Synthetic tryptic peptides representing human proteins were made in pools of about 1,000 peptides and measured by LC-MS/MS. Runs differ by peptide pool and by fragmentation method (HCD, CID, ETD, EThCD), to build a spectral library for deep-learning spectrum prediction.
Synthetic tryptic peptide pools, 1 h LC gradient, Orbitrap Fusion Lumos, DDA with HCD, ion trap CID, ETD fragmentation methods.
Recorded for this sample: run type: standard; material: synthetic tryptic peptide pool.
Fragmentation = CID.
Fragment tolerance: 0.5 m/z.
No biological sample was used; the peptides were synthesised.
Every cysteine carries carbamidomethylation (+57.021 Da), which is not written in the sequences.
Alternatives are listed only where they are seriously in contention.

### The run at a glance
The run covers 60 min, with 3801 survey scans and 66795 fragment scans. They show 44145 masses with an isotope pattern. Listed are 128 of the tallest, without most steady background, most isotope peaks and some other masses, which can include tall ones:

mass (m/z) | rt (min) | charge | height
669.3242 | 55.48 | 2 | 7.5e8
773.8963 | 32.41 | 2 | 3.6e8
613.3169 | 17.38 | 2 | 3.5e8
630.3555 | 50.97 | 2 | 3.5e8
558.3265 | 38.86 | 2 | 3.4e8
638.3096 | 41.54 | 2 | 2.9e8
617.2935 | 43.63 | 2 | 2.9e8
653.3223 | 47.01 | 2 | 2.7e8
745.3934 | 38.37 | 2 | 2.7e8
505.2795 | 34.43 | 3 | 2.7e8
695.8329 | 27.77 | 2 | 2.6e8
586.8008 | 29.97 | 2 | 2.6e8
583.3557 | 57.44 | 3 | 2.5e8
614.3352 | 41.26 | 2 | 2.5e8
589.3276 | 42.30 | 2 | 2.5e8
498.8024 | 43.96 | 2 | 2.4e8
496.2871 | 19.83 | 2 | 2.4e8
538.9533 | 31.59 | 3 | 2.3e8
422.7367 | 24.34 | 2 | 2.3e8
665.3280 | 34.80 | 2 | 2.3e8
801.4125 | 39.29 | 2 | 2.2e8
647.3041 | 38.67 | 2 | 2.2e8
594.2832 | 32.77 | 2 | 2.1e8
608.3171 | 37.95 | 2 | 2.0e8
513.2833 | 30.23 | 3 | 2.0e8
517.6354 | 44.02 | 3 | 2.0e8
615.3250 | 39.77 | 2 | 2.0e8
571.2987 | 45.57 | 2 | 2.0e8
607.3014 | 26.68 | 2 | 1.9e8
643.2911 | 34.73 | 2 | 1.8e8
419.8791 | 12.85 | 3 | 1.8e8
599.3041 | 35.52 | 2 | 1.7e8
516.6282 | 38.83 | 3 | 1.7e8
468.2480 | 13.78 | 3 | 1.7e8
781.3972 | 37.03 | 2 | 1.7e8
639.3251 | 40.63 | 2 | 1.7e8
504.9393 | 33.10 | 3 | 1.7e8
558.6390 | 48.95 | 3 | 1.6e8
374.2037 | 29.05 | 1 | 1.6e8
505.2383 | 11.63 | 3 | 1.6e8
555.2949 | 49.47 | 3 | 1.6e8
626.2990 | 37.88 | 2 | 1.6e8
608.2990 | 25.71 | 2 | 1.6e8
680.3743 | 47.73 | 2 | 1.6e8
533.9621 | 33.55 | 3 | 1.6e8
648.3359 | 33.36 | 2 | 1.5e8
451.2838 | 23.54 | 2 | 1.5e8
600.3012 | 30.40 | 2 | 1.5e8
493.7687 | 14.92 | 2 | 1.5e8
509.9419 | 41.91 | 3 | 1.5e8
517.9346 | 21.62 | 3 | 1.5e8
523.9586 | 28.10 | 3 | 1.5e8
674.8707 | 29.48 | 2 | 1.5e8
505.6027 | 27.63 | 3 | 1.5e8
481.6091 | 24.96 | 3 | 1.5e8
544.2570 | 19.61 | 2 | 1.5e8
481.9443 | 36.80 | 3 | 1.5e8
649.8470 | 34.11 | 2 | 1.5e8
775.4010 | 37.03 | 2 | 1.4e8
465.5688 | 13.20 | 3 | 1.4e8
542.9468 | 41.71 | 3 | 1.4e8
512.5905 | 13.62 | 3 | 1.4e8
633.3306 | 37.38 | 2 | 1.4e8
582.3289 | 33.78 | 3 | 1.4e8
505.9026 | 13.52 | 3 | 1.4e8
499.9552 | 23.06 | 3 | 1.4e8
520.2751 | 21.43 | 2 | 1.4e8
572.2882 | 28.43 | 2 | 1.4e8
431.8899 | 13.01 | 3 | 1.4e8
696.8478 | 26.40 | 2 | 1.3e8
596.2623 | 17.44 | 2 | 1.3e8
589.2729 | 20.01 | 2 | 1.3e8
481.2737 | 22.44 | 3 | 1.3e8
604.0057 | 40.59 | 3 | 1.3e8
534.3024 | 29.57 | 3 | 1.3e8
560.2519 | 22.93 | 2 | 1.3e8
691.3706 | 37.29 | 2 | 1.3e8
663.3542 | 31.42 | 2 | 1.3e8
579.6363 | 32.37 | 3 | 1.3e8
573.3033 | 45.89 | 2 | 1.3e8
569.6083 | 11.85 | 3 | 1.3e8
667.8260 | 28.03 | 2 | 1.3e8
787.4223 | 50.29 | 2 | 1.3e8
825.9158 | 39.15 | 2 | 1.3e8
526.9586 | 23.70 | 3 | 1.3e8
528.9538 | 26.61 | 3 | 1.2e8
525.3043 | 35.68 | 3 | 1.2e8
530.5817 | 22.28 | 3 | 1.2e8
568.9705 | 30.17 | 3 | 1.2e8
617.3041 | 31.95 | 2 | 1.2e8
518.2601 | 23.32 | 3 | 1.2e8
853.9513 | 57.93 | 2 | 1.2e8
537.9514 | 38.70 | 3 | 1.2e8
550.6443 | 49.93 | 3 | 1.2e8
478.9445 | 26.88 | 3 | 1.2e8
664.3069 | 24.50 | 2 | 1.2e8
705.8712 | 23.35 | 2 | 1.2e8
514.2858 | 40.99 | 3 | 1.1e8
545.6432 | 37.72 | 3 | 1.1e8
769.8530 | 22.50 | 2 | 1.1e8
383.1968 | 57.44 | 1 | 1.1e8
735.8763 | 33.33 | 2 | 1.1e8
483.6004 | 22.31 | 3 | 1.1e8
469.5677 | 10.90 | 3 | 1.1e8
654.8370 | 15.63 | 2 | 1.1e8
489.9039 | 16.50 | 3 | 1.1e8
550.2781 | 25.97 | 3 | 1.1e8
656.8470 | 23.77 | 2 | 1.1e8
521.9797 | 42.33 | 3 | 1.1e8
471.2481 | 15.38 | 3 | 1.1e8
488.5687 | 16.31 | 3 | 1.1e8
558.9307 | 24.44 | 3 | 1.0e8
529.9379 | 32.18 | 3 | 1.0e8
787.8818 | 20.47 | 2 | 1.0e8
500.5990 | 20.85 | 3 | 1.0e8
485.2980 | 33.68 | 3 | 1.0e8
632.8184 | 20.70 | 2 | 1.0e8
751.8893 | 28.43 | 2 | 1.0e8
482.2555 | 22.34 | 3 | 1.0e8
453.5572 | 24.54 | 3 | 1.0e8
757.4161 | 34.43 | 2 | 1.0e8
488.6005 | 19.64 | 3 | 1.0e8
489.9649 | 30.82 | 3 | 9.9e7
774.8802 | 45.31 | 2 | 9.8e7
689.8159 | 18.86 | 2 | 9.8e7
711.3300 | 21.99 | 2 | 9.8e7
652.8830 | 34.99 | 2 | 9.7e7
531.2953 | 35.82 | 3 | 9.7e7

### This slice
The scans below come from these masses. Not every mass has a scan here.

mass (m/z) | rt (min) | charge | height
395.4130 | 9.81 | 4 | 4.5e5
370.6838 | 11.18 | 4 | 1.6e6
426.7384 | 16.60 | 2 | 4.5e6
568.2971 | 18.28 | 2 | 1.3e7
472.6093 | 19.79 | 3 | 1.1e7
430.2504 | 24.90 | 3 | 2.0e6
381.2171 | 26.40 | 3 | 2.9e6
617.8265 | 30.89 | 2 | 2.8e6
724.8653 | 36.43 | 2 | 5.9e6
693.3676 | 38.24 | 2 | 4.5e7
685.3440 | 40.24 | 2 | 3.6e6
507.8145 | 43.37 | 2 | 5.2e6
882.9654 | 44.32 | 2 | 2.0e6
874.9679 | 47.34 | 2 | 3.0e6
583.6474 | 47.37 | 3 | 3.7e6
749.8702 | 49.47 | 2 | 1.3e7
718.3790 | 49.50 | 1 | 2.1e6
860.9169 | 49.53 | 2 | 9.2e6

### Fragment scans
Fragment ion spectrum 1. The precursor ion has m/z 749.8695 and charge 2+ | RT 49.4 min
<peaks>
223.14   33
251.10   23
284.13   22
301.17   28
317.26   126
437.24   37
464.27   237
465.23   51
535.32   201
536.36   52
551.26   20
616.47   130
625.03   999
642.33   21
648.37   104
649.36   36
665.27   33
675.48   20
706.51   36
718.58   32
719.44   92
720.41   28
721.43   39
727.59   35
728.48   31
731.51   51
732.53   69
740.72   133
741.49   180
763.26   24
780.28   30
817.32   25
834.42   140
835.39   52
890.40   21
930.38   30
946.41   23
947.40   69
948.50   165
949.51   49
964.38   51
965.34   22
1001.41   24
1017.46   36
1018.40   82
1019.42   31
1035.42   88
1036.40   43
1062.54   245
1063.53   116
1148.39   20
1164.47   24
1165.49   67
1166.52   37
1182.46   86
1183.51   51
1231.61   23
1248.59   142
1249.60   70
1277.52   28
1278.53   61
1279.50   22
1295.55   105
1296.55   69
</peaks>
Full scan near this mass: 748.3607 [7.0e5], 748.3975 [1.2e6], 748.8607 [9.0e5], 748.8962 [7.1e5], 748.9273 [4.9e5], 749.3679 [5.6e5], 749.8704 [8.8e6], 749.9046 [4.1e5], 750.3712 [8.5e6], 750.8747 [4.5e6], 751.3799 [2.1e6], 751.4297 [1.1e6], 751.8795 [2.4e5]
Candidate peptides:
1. SYWNNDALAFLGK (confidence 99%)
Annotation:
ion	m/z
a2+	223.14
b2+	251.10
y3+	317.26
b3+	437.24
y4+	464.27
y4+ iso1	465.23
y5+	535.32
y5+ iso1	536.36
b4+	551.26
y11++	625.03
y6+	648.37
y6+ iso1	649.36
b5+	665.27
y12++	706.51
y7+	719.44
y7+ iso1	720.41
precursor-H2O++	740.72
b6-NH3+	763.26
b6+	780.28
y8-NH3+	817.32
y8+	834.42
y8+ iso1	835.39
b8-H2O+	946.41
b8-NH3+	947.40
y9+	948.50
y9+ iso1	949.51
b8+	964.38
b8+ iso1	965.34
b9-H2O+	1017.46
b9-NH3+	1018.40
b9-NH3+ iso1	1019.42
b9+	1035.42
b9+ iso1	1036.40
y10+	1062.54
y10+ iso1	1063.53
b10-H2O+	1164.47
b10-NH3+	1165.49
b10-NH3+ iso1	1166.52
b10+	1182.46
b10+ iso1	1183.51
y11-NH3+	1231.61
y11+	1248.59
y11+ iso1	1249.60
b11-H2O+	1277.52
b11-NH3+	1278.53
b11-NH3+ iso1	1279.50
b11+	1295.55
b11+ iso1	1296.55

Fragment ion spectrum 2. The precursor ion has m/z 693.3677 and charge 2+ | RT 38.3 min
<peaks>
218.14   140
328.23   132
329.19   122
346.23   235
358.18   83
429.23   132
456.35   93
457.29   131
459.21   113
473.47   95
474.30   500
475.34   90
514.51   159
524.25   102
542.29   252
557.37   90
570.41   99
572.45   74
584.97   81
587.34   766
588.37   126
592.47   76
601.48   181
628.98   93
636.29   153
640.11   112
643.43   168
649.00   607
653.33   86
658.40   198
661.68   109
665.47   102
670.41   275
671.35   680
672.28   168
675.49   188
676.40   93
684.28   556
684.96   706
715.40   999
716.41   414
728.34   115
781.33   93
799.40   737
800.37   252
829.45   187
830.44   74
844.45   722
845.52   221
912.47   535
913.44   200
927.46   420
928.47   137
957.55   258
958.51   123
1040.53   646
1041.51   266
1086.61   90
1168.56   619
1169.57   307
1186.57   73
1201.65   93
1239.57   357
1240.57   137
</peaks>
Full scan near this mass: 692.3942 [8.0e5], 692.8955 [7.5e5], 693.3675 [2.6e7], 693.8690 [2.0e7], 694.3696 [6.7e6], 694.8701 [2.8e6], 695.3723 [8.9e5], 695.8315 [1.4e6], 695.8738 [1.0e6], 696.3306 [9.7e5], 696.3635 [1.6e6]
Candidate peptides:
1. AKLDELEGALQQA (confidence 99%)
Annotation:
ion	m/z
y2+	218.14
y3-H2O+	328.23
y3+	346.23
y4+	459.21
b5+	557.37
y6+	587.34
y6+ iso1	588.37
b12++ or y12-H2O++	649.00
b6-NH3+	653.33
b6+	670.41
precursor-H2O++	684.28
y7+	716.41
b7-H2O+	781.33
b7+	799.40
b7+ iso1	800.37
y8+	829.45
y8+ iso1	830.44
b9+	927.46
b9+ iso1	928.47
y9+	958.51
b10+	1040.53
b10+ iso1	1041.51
b11+	1168.56
b11+ iso1	1169.57
y11+	1186.57

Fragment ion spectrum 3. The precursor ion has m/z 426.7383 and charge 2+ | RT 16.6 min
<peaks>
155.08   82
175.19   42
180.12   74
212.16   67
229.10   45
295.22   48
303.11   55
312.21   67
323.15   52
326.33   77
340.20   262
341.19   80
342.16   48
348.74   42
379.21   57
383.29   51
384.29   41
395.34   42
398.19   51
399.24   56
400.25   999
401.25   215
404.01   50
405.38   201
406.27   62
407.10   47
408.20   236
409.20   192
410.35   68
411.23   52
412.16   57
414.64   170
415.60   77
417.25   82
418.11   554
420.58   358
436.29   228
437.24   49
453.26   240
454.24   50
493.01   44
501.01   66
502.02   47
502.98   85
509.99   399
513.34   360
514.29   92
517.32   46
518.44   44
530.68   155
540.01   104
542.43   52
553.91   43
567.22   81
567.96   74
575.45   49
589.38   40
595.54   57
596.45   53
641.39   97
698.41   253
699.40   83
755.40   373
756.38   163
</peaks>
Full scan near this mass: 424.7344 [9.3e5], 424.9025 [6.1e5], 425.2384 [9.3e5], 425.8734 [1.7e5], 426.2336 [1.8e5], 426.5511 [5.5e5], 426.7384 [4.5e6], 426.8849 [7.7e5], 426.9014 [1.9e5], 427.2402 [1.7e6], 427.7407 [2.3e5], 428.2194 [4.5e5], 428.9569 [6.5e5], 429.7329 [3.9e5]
Candidate peptides:
1. PGGQLPGAR (confidence 99%)
Annotation:
ion	m/z
b2+	155.08
y1+	175.19
b3+	212.16
y2-NH3+	229.10
y3+	303.11
b4-NH3+	323.15
b4+	340.20
y4-NH3+	383.29
y4+	400.25
y4+ iso1	401.25
precursor-H2O++	418.11
b5-NH3+	436.29
b5-NH3+ iso1	437.24
b5+	453.26
b5+ iso1	454.24
y5+	513.34
y5+ iso1	514.29
b7-H2O+	589.38
y6+	641.39
y7+	698.41
y7+ iso1	699.40
y8+	755.40
y8+ iso1	756.38

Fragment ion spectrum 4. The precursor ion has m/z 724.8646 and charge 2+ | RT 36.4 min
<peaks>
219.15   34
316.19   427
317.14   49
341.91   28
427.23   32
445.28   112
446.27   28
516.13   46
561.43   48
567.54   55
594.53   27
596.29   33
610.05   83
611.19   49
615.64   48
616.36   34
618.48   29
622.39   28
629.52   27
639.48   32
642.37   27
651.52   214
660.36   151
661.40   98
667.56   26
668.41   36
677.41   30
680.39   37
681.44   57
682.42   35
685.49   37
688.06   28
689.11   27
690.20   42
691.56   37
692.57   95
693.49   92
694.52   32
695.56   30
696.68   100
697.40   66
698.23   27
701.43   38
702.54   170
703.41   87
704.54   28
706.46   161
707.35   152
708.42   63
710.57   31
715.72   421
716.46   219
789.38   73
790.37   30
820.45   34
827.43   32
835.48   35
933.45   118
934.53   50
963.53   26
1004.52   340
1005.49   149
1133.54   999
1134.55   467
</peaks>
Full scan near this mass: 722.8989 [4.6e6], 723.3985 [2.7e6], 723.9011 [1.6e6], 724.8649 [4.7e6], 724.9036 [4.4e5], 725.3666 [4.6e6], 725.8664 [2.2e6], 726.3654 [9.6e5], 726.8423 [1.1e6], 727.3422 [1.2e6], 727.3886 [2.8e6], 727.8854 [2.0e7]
Candidate peptides:
1. AGLRYVCLAEPAE (confidence 99%)
Annotation:
ion	m/z
y2+	219.15
y3+	316.19
y4-H2O+	427.23
y4+	445.28
y4+ iso1	446.27
y5+	516.13
b5+	561.43
b6-H2O+	642.37
b12++	651.52
b6+	660.36
precursor-H2O++	715.72
y7+	789.38
y7+ iso1	790.37
b7+	820.45
b8+	933.45
b8+ iso1	934.53
b9+	1004.52
b9+ iso1	1005.49
b10+	1133.54
b10+ iso1	1134.55

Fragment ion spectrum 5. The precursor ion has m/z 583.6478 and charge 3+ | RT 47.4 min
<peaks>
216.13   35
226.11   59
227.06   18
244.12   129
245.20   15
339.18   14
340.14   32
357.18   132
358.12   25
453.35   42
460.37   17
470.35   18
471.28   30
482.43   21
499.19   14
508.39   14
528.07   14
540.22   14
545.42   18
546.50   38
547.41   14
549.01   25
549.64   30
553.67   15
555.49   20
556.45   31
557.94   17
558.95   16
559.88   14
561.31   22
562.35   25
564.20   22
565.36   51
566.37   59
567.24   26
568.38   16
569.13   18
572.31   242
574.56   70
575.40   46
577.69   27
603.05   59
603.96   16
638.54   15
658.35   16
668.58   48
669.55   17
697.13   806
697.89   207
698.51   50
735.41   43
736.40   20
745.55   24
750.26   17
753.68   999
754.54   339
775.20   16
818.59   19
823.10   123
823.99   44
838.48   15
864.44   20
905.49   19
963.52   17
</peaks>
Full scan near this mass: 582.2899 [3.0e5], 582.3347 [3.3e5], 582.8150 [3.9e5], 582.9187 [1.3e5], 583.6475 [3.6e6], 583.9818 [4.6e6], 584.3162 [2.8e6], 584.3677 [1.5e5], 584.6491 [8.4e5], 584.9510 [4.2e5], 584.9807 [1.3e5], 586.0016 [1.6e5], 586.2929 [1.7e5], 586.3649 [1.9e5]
Candidate peptides:
1. NEIGMLKVEFQALEK (confidence 99%)
Annotation:
ion	m/z
a2+	216.13
b2-H2O+	226.11
b2+	244.12
b3-NH3+	340.14
b3+	357.18
b3+ iso1	358.12
y8++	482.43
y9++	546.50
b10-H2O++	572.31
y10++	603.05
y11++	668.58
y12++	697.13
y6+	735.41
y6+ iso1	736.40
y13++	753.68
y7+	864.44

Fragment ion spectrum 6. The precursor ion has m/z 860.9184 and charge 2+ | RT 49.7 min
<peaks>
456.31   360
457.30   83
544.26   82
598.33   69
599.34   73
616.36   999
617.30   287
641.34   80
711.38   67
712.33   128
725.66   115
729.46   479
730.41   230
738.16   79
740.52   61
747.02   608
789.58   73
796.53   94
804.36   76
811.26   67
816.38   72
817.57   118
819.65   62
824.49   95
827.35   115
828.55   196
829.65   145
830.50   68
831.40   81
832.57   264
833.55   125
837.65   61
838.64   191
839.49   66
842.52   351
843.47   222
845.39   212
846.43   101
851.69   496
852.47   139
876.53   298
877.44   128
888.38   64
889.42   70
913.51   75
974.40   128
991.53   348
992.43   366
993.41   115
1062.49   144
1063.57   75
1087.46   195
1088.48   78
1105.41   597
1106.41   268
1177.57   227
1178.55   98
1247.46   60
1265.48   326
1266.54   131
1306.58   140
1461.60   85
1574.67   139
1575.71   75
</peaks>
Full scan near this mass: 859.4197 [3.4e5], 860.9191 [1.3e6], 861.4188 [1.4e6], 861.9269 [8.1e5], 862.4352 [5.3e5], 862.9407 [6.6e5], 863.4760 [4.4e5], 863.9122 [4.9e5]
Candidate peptides:
1. EVWEDADFICPVLK (confidence 99%)
Annotation:
ion	m/z
y4+	456.31
y4+ iso1	457.30
b4+	544.26
y5-H2O+	598.33
y5-NH3+	599.34
y5+	616.36
y5+ iso1	617.30
b5-H2O+	641.34
y6-H2O+	711.38
b6-H2O+	712.33
y6+	729.46
y12++	747.02
y13++	796.53
b7-H2O+	827.35
b7+	845.39
b7+ iso1	846.43
precursor-H2O++	851.69
y7+	876.53
y7+ iso1	877.44
b8-H2O+	974.40
y8+	991.53
b8+	992.43
b8+ iso1	993.41
y9+	1062.49
y9+ iso1	1063.57
b9-H2O+	1087.46
b9+	1105.41
b9+ iso1	1106.41
y10+	1177.57
y10+ iso1	1178.55
b10-H2O+	1247.46
b10+	1265.48
b10+ iso1	1266.54
y11+	1306.58
b12+	1461.60
b13+	1574.67
b13+ iso1	1575.71

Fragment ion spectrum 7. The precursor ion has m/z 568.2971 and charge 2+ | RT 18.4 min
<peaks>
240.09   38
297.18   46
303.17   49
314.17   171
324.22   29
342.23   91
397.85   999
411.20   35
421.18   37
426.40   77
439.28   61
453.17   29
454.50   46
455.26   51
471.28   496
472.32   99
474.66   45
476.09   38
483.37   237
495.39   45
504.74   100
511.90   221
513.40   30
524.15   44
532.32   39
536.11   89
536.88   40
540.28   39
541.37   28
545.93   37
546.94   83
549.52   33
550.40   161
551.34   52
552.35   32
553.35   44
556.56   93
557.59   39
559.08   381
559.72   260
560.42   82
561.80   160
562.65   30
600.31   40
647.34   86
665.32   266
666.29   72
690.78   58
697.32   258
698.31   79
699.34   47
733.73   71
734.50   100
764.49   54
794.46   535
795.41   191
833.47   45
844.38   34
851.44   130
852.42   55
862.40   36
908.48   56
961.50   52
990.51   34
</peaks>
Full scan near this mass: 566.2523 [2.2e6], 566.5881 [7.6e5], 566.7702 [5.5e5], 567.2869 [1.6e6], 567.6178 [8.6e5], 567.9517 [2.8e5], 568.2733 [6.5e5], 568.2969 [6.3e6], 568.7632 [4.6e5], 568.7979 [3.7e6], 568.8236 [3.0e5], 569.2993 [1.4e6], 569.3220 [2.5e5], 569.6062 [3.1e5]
Candidate peptides:
1. LGGGGPPEPAGAR (confidence 99%)
Annotation:
ion	m/z
y3+	303.17
a5+	314.17
b5-H2O+	324.22
b5+	342.23
y8++	397.85
a6+	411.20
b6-H2O+	421.18
b6+	439.28
y5+	471.28
y5+ iso1	472.32
y11++	483.37
y12++	511.90
precursor-H2O++	559.08
y6+	600.31
b8-H2O+	647.34
b8+	665.32
b8+ iso1	666.29
y7+	697.32
y7+ iso1	698.31
y8+	794.46
y8+ iso1	795.41
y9+	851.44
y9+ iso1	852.42
a11+	862.40
y10+	908.48
b12+	961.50

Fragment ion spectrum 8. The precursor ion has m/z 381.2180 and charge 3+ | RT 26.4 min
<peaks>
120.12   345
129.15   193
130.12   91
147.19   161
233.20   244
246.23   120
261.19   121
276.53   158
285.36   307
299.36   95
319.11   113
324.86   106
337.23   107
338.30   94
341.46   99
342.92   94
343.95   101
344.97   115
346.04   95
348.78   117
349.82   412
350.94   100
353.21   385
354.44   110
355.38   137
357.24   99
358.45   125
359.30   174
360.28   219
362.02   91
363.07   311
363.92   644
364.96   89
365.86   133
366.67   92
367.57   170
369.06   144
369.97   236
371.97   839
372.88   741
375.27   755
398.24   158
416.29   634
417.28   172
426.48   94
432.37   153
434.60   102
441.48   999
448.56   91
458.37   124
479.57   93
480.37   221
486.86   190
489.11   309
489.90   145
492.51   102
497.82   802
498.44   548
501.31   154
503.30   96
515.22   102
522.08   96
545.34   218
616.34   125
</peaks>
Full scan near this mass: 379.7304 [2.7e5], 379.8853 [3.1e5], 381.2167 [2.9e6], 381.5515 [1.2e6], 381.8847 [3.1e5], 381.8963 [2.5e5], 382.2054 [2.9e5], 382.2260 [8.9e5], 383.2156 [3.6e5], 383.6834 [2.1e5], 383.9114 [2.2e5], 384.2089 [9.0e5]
Candidate peptides:
1. FHLQEAVGIK (confidence 98%)
Annotation:
ion	m/z
imm(F)	120.12
y1+	147.19
b2+	285.36
b6++	363.92
precursor-H2O+++	375.27
b3+	398.24
y4+	416.29
y4+ iso1	417.28
y9++	497.82
y6+	616.34

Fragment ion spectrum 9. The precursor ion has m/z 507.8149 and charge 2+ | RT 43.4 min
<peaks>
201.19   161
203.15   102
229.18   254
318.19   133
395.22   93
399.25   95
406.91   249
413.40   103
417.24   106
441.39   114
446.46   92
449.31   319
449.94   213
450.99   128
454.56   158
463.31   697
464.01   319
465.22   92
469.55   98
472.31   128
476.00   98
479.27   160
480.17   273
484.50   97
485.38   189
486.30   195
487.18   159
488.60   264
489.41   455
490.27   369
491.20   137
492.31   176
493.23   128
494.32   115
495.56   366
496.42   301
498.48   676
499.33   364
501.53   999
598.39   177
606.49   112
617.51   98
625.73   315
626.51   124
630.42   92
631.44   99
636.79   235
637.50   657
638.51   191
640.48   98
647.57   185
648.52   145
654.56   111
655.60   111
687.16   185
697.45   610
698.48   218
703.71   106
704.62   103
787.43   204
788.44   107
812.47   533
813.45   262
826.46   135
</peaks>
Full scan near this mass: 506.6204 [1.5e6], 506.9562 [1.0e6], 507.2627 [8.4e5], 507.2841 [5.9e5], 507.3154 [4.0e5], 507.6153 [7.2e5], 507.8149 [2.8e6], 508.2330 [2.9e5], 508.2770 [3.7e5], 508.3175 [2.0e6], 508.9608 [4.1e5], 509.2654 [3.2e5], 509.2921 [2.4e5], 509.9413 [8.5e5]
Candidate peptides:
1. VGKLSLVDLA (confidence 99%)
Annotation:
ion	m/z
y2+	203.15
y3+	318.19
y4-H2O+	399.25
y4+	417.24
b9++	463.31
b5+	485.38
precursor-H2O++	498.48
b6+	598.39
y6+	617.51
b7+	697.45
b7+ iso1	698.48
b8+	812.47
b8+ iso1	813.45

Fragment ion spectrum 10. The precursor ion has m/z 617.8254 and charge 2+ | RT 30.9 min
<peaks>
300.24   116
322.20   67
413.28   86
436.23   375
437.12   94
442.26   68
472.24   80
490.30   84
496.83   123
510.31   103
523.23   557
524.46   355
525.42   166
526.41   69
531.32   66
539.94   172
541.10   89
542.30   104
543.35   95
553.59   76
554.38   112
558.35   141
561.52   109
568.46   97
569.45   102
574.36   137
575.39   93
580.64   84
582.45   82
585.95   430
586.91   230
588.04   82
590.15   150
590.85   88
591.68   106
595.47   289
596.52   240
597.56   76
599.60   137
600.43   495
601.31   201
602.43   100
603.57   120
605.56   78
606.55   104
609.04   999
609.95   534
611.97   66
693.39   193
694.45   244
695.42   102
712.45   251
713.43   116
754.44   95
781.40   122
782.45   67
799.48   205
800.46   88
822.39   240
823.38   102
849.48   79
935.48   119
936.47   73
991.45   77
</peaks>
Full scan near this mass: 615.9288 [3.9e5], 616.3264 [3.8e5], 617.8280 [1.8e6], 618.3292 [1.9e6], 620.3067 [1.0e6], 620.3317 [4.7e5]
Candidate peptides:
1. SVIIEAVSNM(ox)R (confidence 99%)
Annotation:
ion	m/z
b3+	300.24
y2+	322.20
b4+	413.28
y3+	436.23
y3+ iso1	437.12
y4+	523.23
b5+	542.30
y10++	574.36
precursor-H2O++	609.04
y6+	693.39
b7-H2O+	694.45
b7-H2O+ iso1	695.42
b7+	712.45
b7+ iso1	713.43
b8-H2O+	781.40
b8-H2O+ iso1	782.45
b8+	799.48
b8+ iso1	800.46
y7+	822.39
y7+ iso1	823.38
y8+	935.48
y8+ iso1	936.47

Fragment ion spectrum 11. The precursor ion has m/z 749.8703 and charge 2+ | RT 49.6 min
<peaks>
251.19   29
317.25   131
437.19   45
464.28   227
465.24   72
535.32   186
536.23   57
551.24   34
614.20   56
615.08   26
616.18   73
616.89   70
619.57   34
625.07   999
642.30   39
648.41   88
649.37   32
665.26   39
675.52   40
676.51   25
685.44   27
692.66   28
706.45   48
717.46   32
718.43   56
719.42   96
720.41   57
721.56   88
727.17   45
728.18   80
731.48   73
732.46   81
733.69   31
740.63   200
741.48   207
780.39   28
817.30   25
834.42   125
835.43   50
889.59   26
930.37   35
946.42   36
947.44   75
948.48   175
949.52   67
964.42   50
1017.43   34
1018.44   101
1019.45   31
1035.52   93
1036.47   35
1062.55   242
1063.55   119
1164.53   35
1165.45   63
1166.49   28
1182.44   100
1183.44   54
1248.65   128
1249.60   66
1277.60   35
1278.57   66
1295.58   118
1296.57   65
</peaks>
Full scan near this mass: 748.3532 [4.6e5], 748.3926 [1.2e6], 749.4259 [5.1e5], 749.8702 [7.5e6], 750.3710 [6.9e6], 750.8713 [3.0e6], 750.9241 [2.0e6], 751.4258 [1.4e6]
The same precursor as scan 1 and at about the same time. The peaks in common include scan 1's y6+, y7+, y8+, y9+, y10+, y11+, y11++ and y12++.
Candidate peptides:
1. SYWNNDALAFLGK (confidence 99%)
Annotation:
ion	m/z
b2+	251.19
y3+	317.25
b3+	437.19
y4+	464.28
y4+ iso1	465.24
y5+	535.32
y5+ iso1	536.23
b4+	551.24
y11++	625.07
y6+	648.41
y6+ iso1	649.37
b5+	665.26
y12++	706.45
y7+	719.42
y7+ iso1	720.41
precursor-H2O++	740.63
b6+	780.39
y8+	834.42
y8+ iso1	835.43
b8-H2O+	946.42
b8-NH3+	947.44
y9+	948.48
y9+ iso1	949.52
b8+	964.42
b9-H2O+	1017.43
b9-NH3+	1018.44
b9-NH3+ iso1	1019.45
b9+	1035.52
b9+ iso1	1036.47
y10+	1062.55
y10+ iso1	1063.55
b10-H2O+	1164.53
b10-NH3+	1165.45
b10-NH3+ iso1	1166.49
b10+	1182.44
b10+ iso1	1183.44
y11+	1248.65
y11+ iso1	1249.60
b11-H2O+	1277.60
b11-NH3+	1278.57
b11+	1295.58
b11+ iso1	1296.57

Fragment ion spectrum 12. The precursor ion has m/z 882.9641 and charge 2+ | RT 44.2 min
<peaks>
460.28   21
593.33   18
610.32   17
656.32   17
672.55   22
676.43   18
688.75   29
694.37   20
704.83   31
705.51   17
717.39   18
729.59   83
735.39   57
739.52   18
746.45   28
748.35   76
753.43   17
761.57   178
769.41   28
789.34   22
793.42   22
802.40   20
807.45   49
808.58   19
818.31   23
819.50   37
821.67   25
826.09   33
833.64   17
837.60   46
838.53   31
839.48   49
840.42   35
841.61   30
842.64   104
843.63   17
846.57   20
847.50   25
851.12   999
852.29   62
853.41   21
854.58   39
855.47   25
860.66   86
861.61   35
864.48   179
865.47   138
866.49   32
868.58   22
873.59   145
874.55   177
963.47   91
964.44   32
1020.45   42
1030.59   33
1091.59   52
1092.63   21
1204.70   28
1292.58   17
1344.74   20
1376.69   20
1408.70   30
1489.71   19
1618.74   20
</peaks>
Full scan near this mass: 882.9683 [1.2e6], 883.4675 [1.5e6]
Relative to scan 5, the neutral mass is about 15.99 Da heavier. The peaks in common include scan 5's y6+ and y7+. Shifted by that mass, divided by the ion's charge: that scan's y12++ to 704.83, y13++ to 761.57.
Candidate peptides:
1. NEIGM(ox)LKVEFQALEK (confidence 99%)
Annotation:
ion	m/z
y4+	460.28
b6-H2O+	656.32
y12++	704.83
y6+	735.39
y13++	761.57
b7+	802.40
y14++	826.09
y7-H2O+	846.57
y7-NH3+	847.50
y7+	864.48
y8+	963.47
y8+ iso1	964.44
b9+	1030.59
y9+	1091.59
y9+ iso1	1092.63
y10+	1204.70
b12+	1376.69
y12+	1408.70

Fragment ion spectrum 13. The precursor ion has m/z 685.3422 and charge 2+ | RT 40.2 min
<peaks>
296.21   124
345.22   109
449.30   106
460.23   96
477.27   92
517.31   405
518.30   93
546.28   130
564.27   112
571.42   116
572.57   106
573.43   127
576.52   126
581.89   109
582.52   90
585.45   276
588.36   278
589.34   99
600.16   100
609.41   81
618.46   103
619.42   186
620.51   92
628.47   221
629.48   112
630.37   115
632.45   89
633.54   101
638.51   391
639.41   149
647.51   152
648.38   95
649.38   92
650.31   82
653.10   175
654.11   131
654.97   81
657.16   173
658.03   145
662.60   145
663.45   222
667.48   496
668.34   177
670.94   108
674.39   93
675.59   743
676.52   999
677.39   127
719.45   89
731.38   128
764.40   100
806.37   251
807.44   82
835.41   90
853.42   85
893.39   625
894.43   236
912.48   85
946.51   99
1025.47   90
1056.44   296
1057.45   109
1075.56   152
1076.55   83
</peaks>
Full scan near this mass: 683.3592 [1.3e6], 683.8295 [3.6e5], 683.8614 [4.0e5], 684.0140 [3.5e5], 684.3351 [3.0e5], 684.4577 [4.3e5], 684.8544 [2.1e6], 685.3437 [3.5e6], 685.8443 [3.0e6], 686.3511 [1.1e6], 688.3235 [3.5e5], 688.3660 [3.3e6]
Candidate peptides:
1. LSLYSMSAGDGLR (confidence 99%)
Annotation:
ion	m/z
b3-H2O+	296.21
y3+	345.22
a4+	449.30
y4+	460.23
b4+	477.27
y5+	517.31
y5+ iso1	518.30
b5-H2O+	546.28
b5+	564.27
y11++	585.45
y6+	588.36
y6+ iso1	589.34
precursor-H2O++	676.52
b7-H2O+	764.40
y8+	806.37
y8+ iso1	807.44
b8-H2O+	835.41
b8+	853.42
y9+	893.39
y9+ iso1	894.43
b10+	1025.47
y10+	1056.44
y10+ iso1	1057.45

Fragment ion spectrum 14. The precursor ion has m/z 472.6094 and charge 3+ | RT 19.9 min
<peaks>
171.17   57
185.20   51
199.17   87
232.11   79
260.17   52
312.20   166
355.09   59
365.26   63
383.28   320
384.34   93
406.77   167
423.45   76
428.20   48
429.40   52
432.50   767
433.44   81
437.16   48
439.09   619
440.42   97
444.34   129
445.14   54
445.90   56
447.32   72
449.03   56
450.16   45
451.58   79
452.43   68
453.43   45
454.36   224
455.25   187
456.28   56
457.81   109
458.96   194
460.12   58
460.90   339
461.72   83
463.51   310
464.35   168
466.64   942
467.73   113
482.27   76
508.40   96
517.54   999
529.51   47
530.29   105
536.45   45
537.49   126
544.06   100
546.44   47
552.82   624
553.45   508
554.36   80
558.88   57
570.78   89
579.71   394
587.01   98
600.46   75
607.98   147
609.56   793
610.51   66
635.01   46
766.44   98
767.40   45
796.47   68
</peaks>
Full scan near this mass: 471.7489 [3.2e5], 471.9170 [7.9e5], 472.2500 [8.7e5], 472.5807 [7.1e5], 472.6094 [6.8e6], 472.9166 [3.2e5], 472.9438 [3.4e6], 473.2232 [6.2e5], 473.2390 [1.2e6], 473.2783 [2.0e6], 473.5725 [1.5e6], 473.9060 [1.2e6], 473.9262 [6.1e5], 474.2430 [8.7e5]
Candidate peptides:
1. TPLAVAPPTGKHAR (confidence 99%)
Annotation:
ion	m/z
a2+	171.17
b2+	199.17
b3+	312.20
y3+ or b4+	383.28
y12+++	406.77
y8++	432.50
y13+++	439.09
b10-H2O++	444.34
a5+	454.36
y9-H2O++	458.96
precursor-H2O+++	466.64
b5+	482.27
b11-H2O++ or y10-H2O++	508.40
b11++ or y10++	517.54
y11-H2O++	544.06
y11++	552.82
y12++	609.56
y7+	766.44
y7+ iso1	767.40

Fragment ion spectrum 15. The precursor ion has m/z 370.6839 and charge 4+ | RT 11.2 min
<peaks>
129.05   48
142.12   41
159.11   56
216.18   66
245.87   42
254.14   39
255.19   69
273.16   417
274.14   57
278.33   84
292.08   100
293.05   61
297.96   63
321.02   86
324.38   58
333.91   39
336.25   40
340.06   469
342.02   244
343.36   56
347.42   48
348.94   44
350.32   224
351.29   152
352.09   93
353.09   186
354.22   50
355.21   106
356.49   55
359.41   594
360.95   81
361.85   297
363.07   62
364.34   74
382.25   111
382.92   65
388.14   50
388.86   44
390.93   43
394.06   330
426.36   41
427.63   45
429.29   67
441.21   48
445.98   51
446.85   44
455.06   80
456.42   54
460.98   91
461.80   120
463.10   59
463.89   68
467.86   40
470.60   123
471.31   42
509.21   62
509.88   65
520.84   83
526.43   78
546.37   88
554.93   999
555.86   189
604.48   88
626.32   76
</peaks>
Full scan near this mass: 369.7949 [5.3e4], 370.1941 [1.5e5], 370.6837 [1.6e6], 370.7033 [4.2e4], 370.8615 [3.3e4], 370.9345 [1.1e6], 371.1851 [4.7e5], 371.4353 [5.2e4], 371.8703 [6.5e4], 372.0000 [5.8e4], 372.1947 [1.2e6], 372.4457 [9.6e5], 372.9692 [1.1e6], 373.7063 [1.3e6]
Candidate peptides:
1. (ac)-NSQTEDHALAPVR (confidence 35%)
2. another sequence or form (confidence 65%)
Annotation:
ion	m/z
y5++	278.33
b6-H2O++	350.32
b3-NH3+	355.21
b6++	359.41
y7++	382.25
y10++	554.93
y6+	626.32

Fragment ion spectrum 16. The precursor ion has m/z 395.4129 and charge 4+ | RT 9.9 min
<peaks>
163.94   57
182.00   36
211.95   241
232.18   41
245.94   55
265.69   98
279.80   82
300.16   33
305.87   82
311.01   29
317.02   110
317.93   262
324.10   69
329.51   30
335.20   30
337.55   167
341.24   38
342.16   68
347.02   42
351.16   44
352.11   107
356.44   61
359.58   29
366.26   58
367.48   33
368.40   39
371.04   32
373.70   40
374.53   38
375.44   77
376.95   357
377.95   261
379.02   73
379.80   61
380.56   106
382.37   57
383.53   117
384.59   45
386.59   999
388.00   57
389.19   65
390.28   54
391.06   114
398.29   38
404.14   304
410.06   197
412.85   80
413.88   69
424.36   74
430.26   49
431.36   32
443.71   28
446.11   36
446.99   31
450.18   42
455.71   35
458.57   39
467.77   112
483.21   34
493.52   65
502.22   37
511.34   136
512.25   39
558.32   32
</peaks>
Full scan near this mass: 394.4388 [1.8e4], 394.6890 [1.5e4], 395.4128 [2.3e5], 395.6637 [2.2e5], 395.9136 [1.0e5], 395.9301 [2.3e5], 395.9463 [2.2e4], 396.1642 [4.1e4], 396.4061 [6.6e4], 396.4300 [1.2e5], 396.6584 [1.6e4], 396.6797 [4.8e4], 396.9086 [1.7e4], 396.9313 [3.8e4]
Candidate peptides: not identified

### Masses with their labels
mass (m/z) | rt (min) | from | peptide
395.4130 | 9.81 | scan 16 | unlabelled
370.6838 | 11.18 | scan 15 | (ac)-NSQTEDHALAPVR (only a guess)
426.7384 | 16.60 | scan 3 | PGGQLPGAR
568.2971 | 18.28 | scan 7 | LGGGGPPEPAGAR
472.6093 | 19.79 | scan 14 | TPLAVAPPTGKHAR
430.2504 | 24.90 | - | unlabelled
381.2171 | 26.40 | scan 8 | FHLQEAVGIK
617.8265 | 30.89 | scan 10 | SVIIEAVSNM(ox)R
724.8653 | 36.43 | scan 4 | AGLRYVCLAEPAE
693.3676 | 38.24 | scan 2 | AKLDELEGALQQA
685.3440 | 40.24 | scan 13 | LSLYSMSAGDGLR
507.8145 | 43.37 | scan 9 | VGKLSLVDLA
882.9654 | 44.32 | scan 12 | NEIGM(ox)LKVEFQALEK
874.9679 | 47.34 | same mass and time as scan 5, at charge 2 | NEIGMLKVEFQALEK
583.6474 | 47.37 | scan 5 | NEIGMLKVEFQALEK
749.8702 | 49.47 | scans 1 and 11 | SYWNNDALAFLGK
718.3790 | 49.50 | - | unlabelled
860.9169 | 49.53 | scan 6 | EVWEDADFICPVLK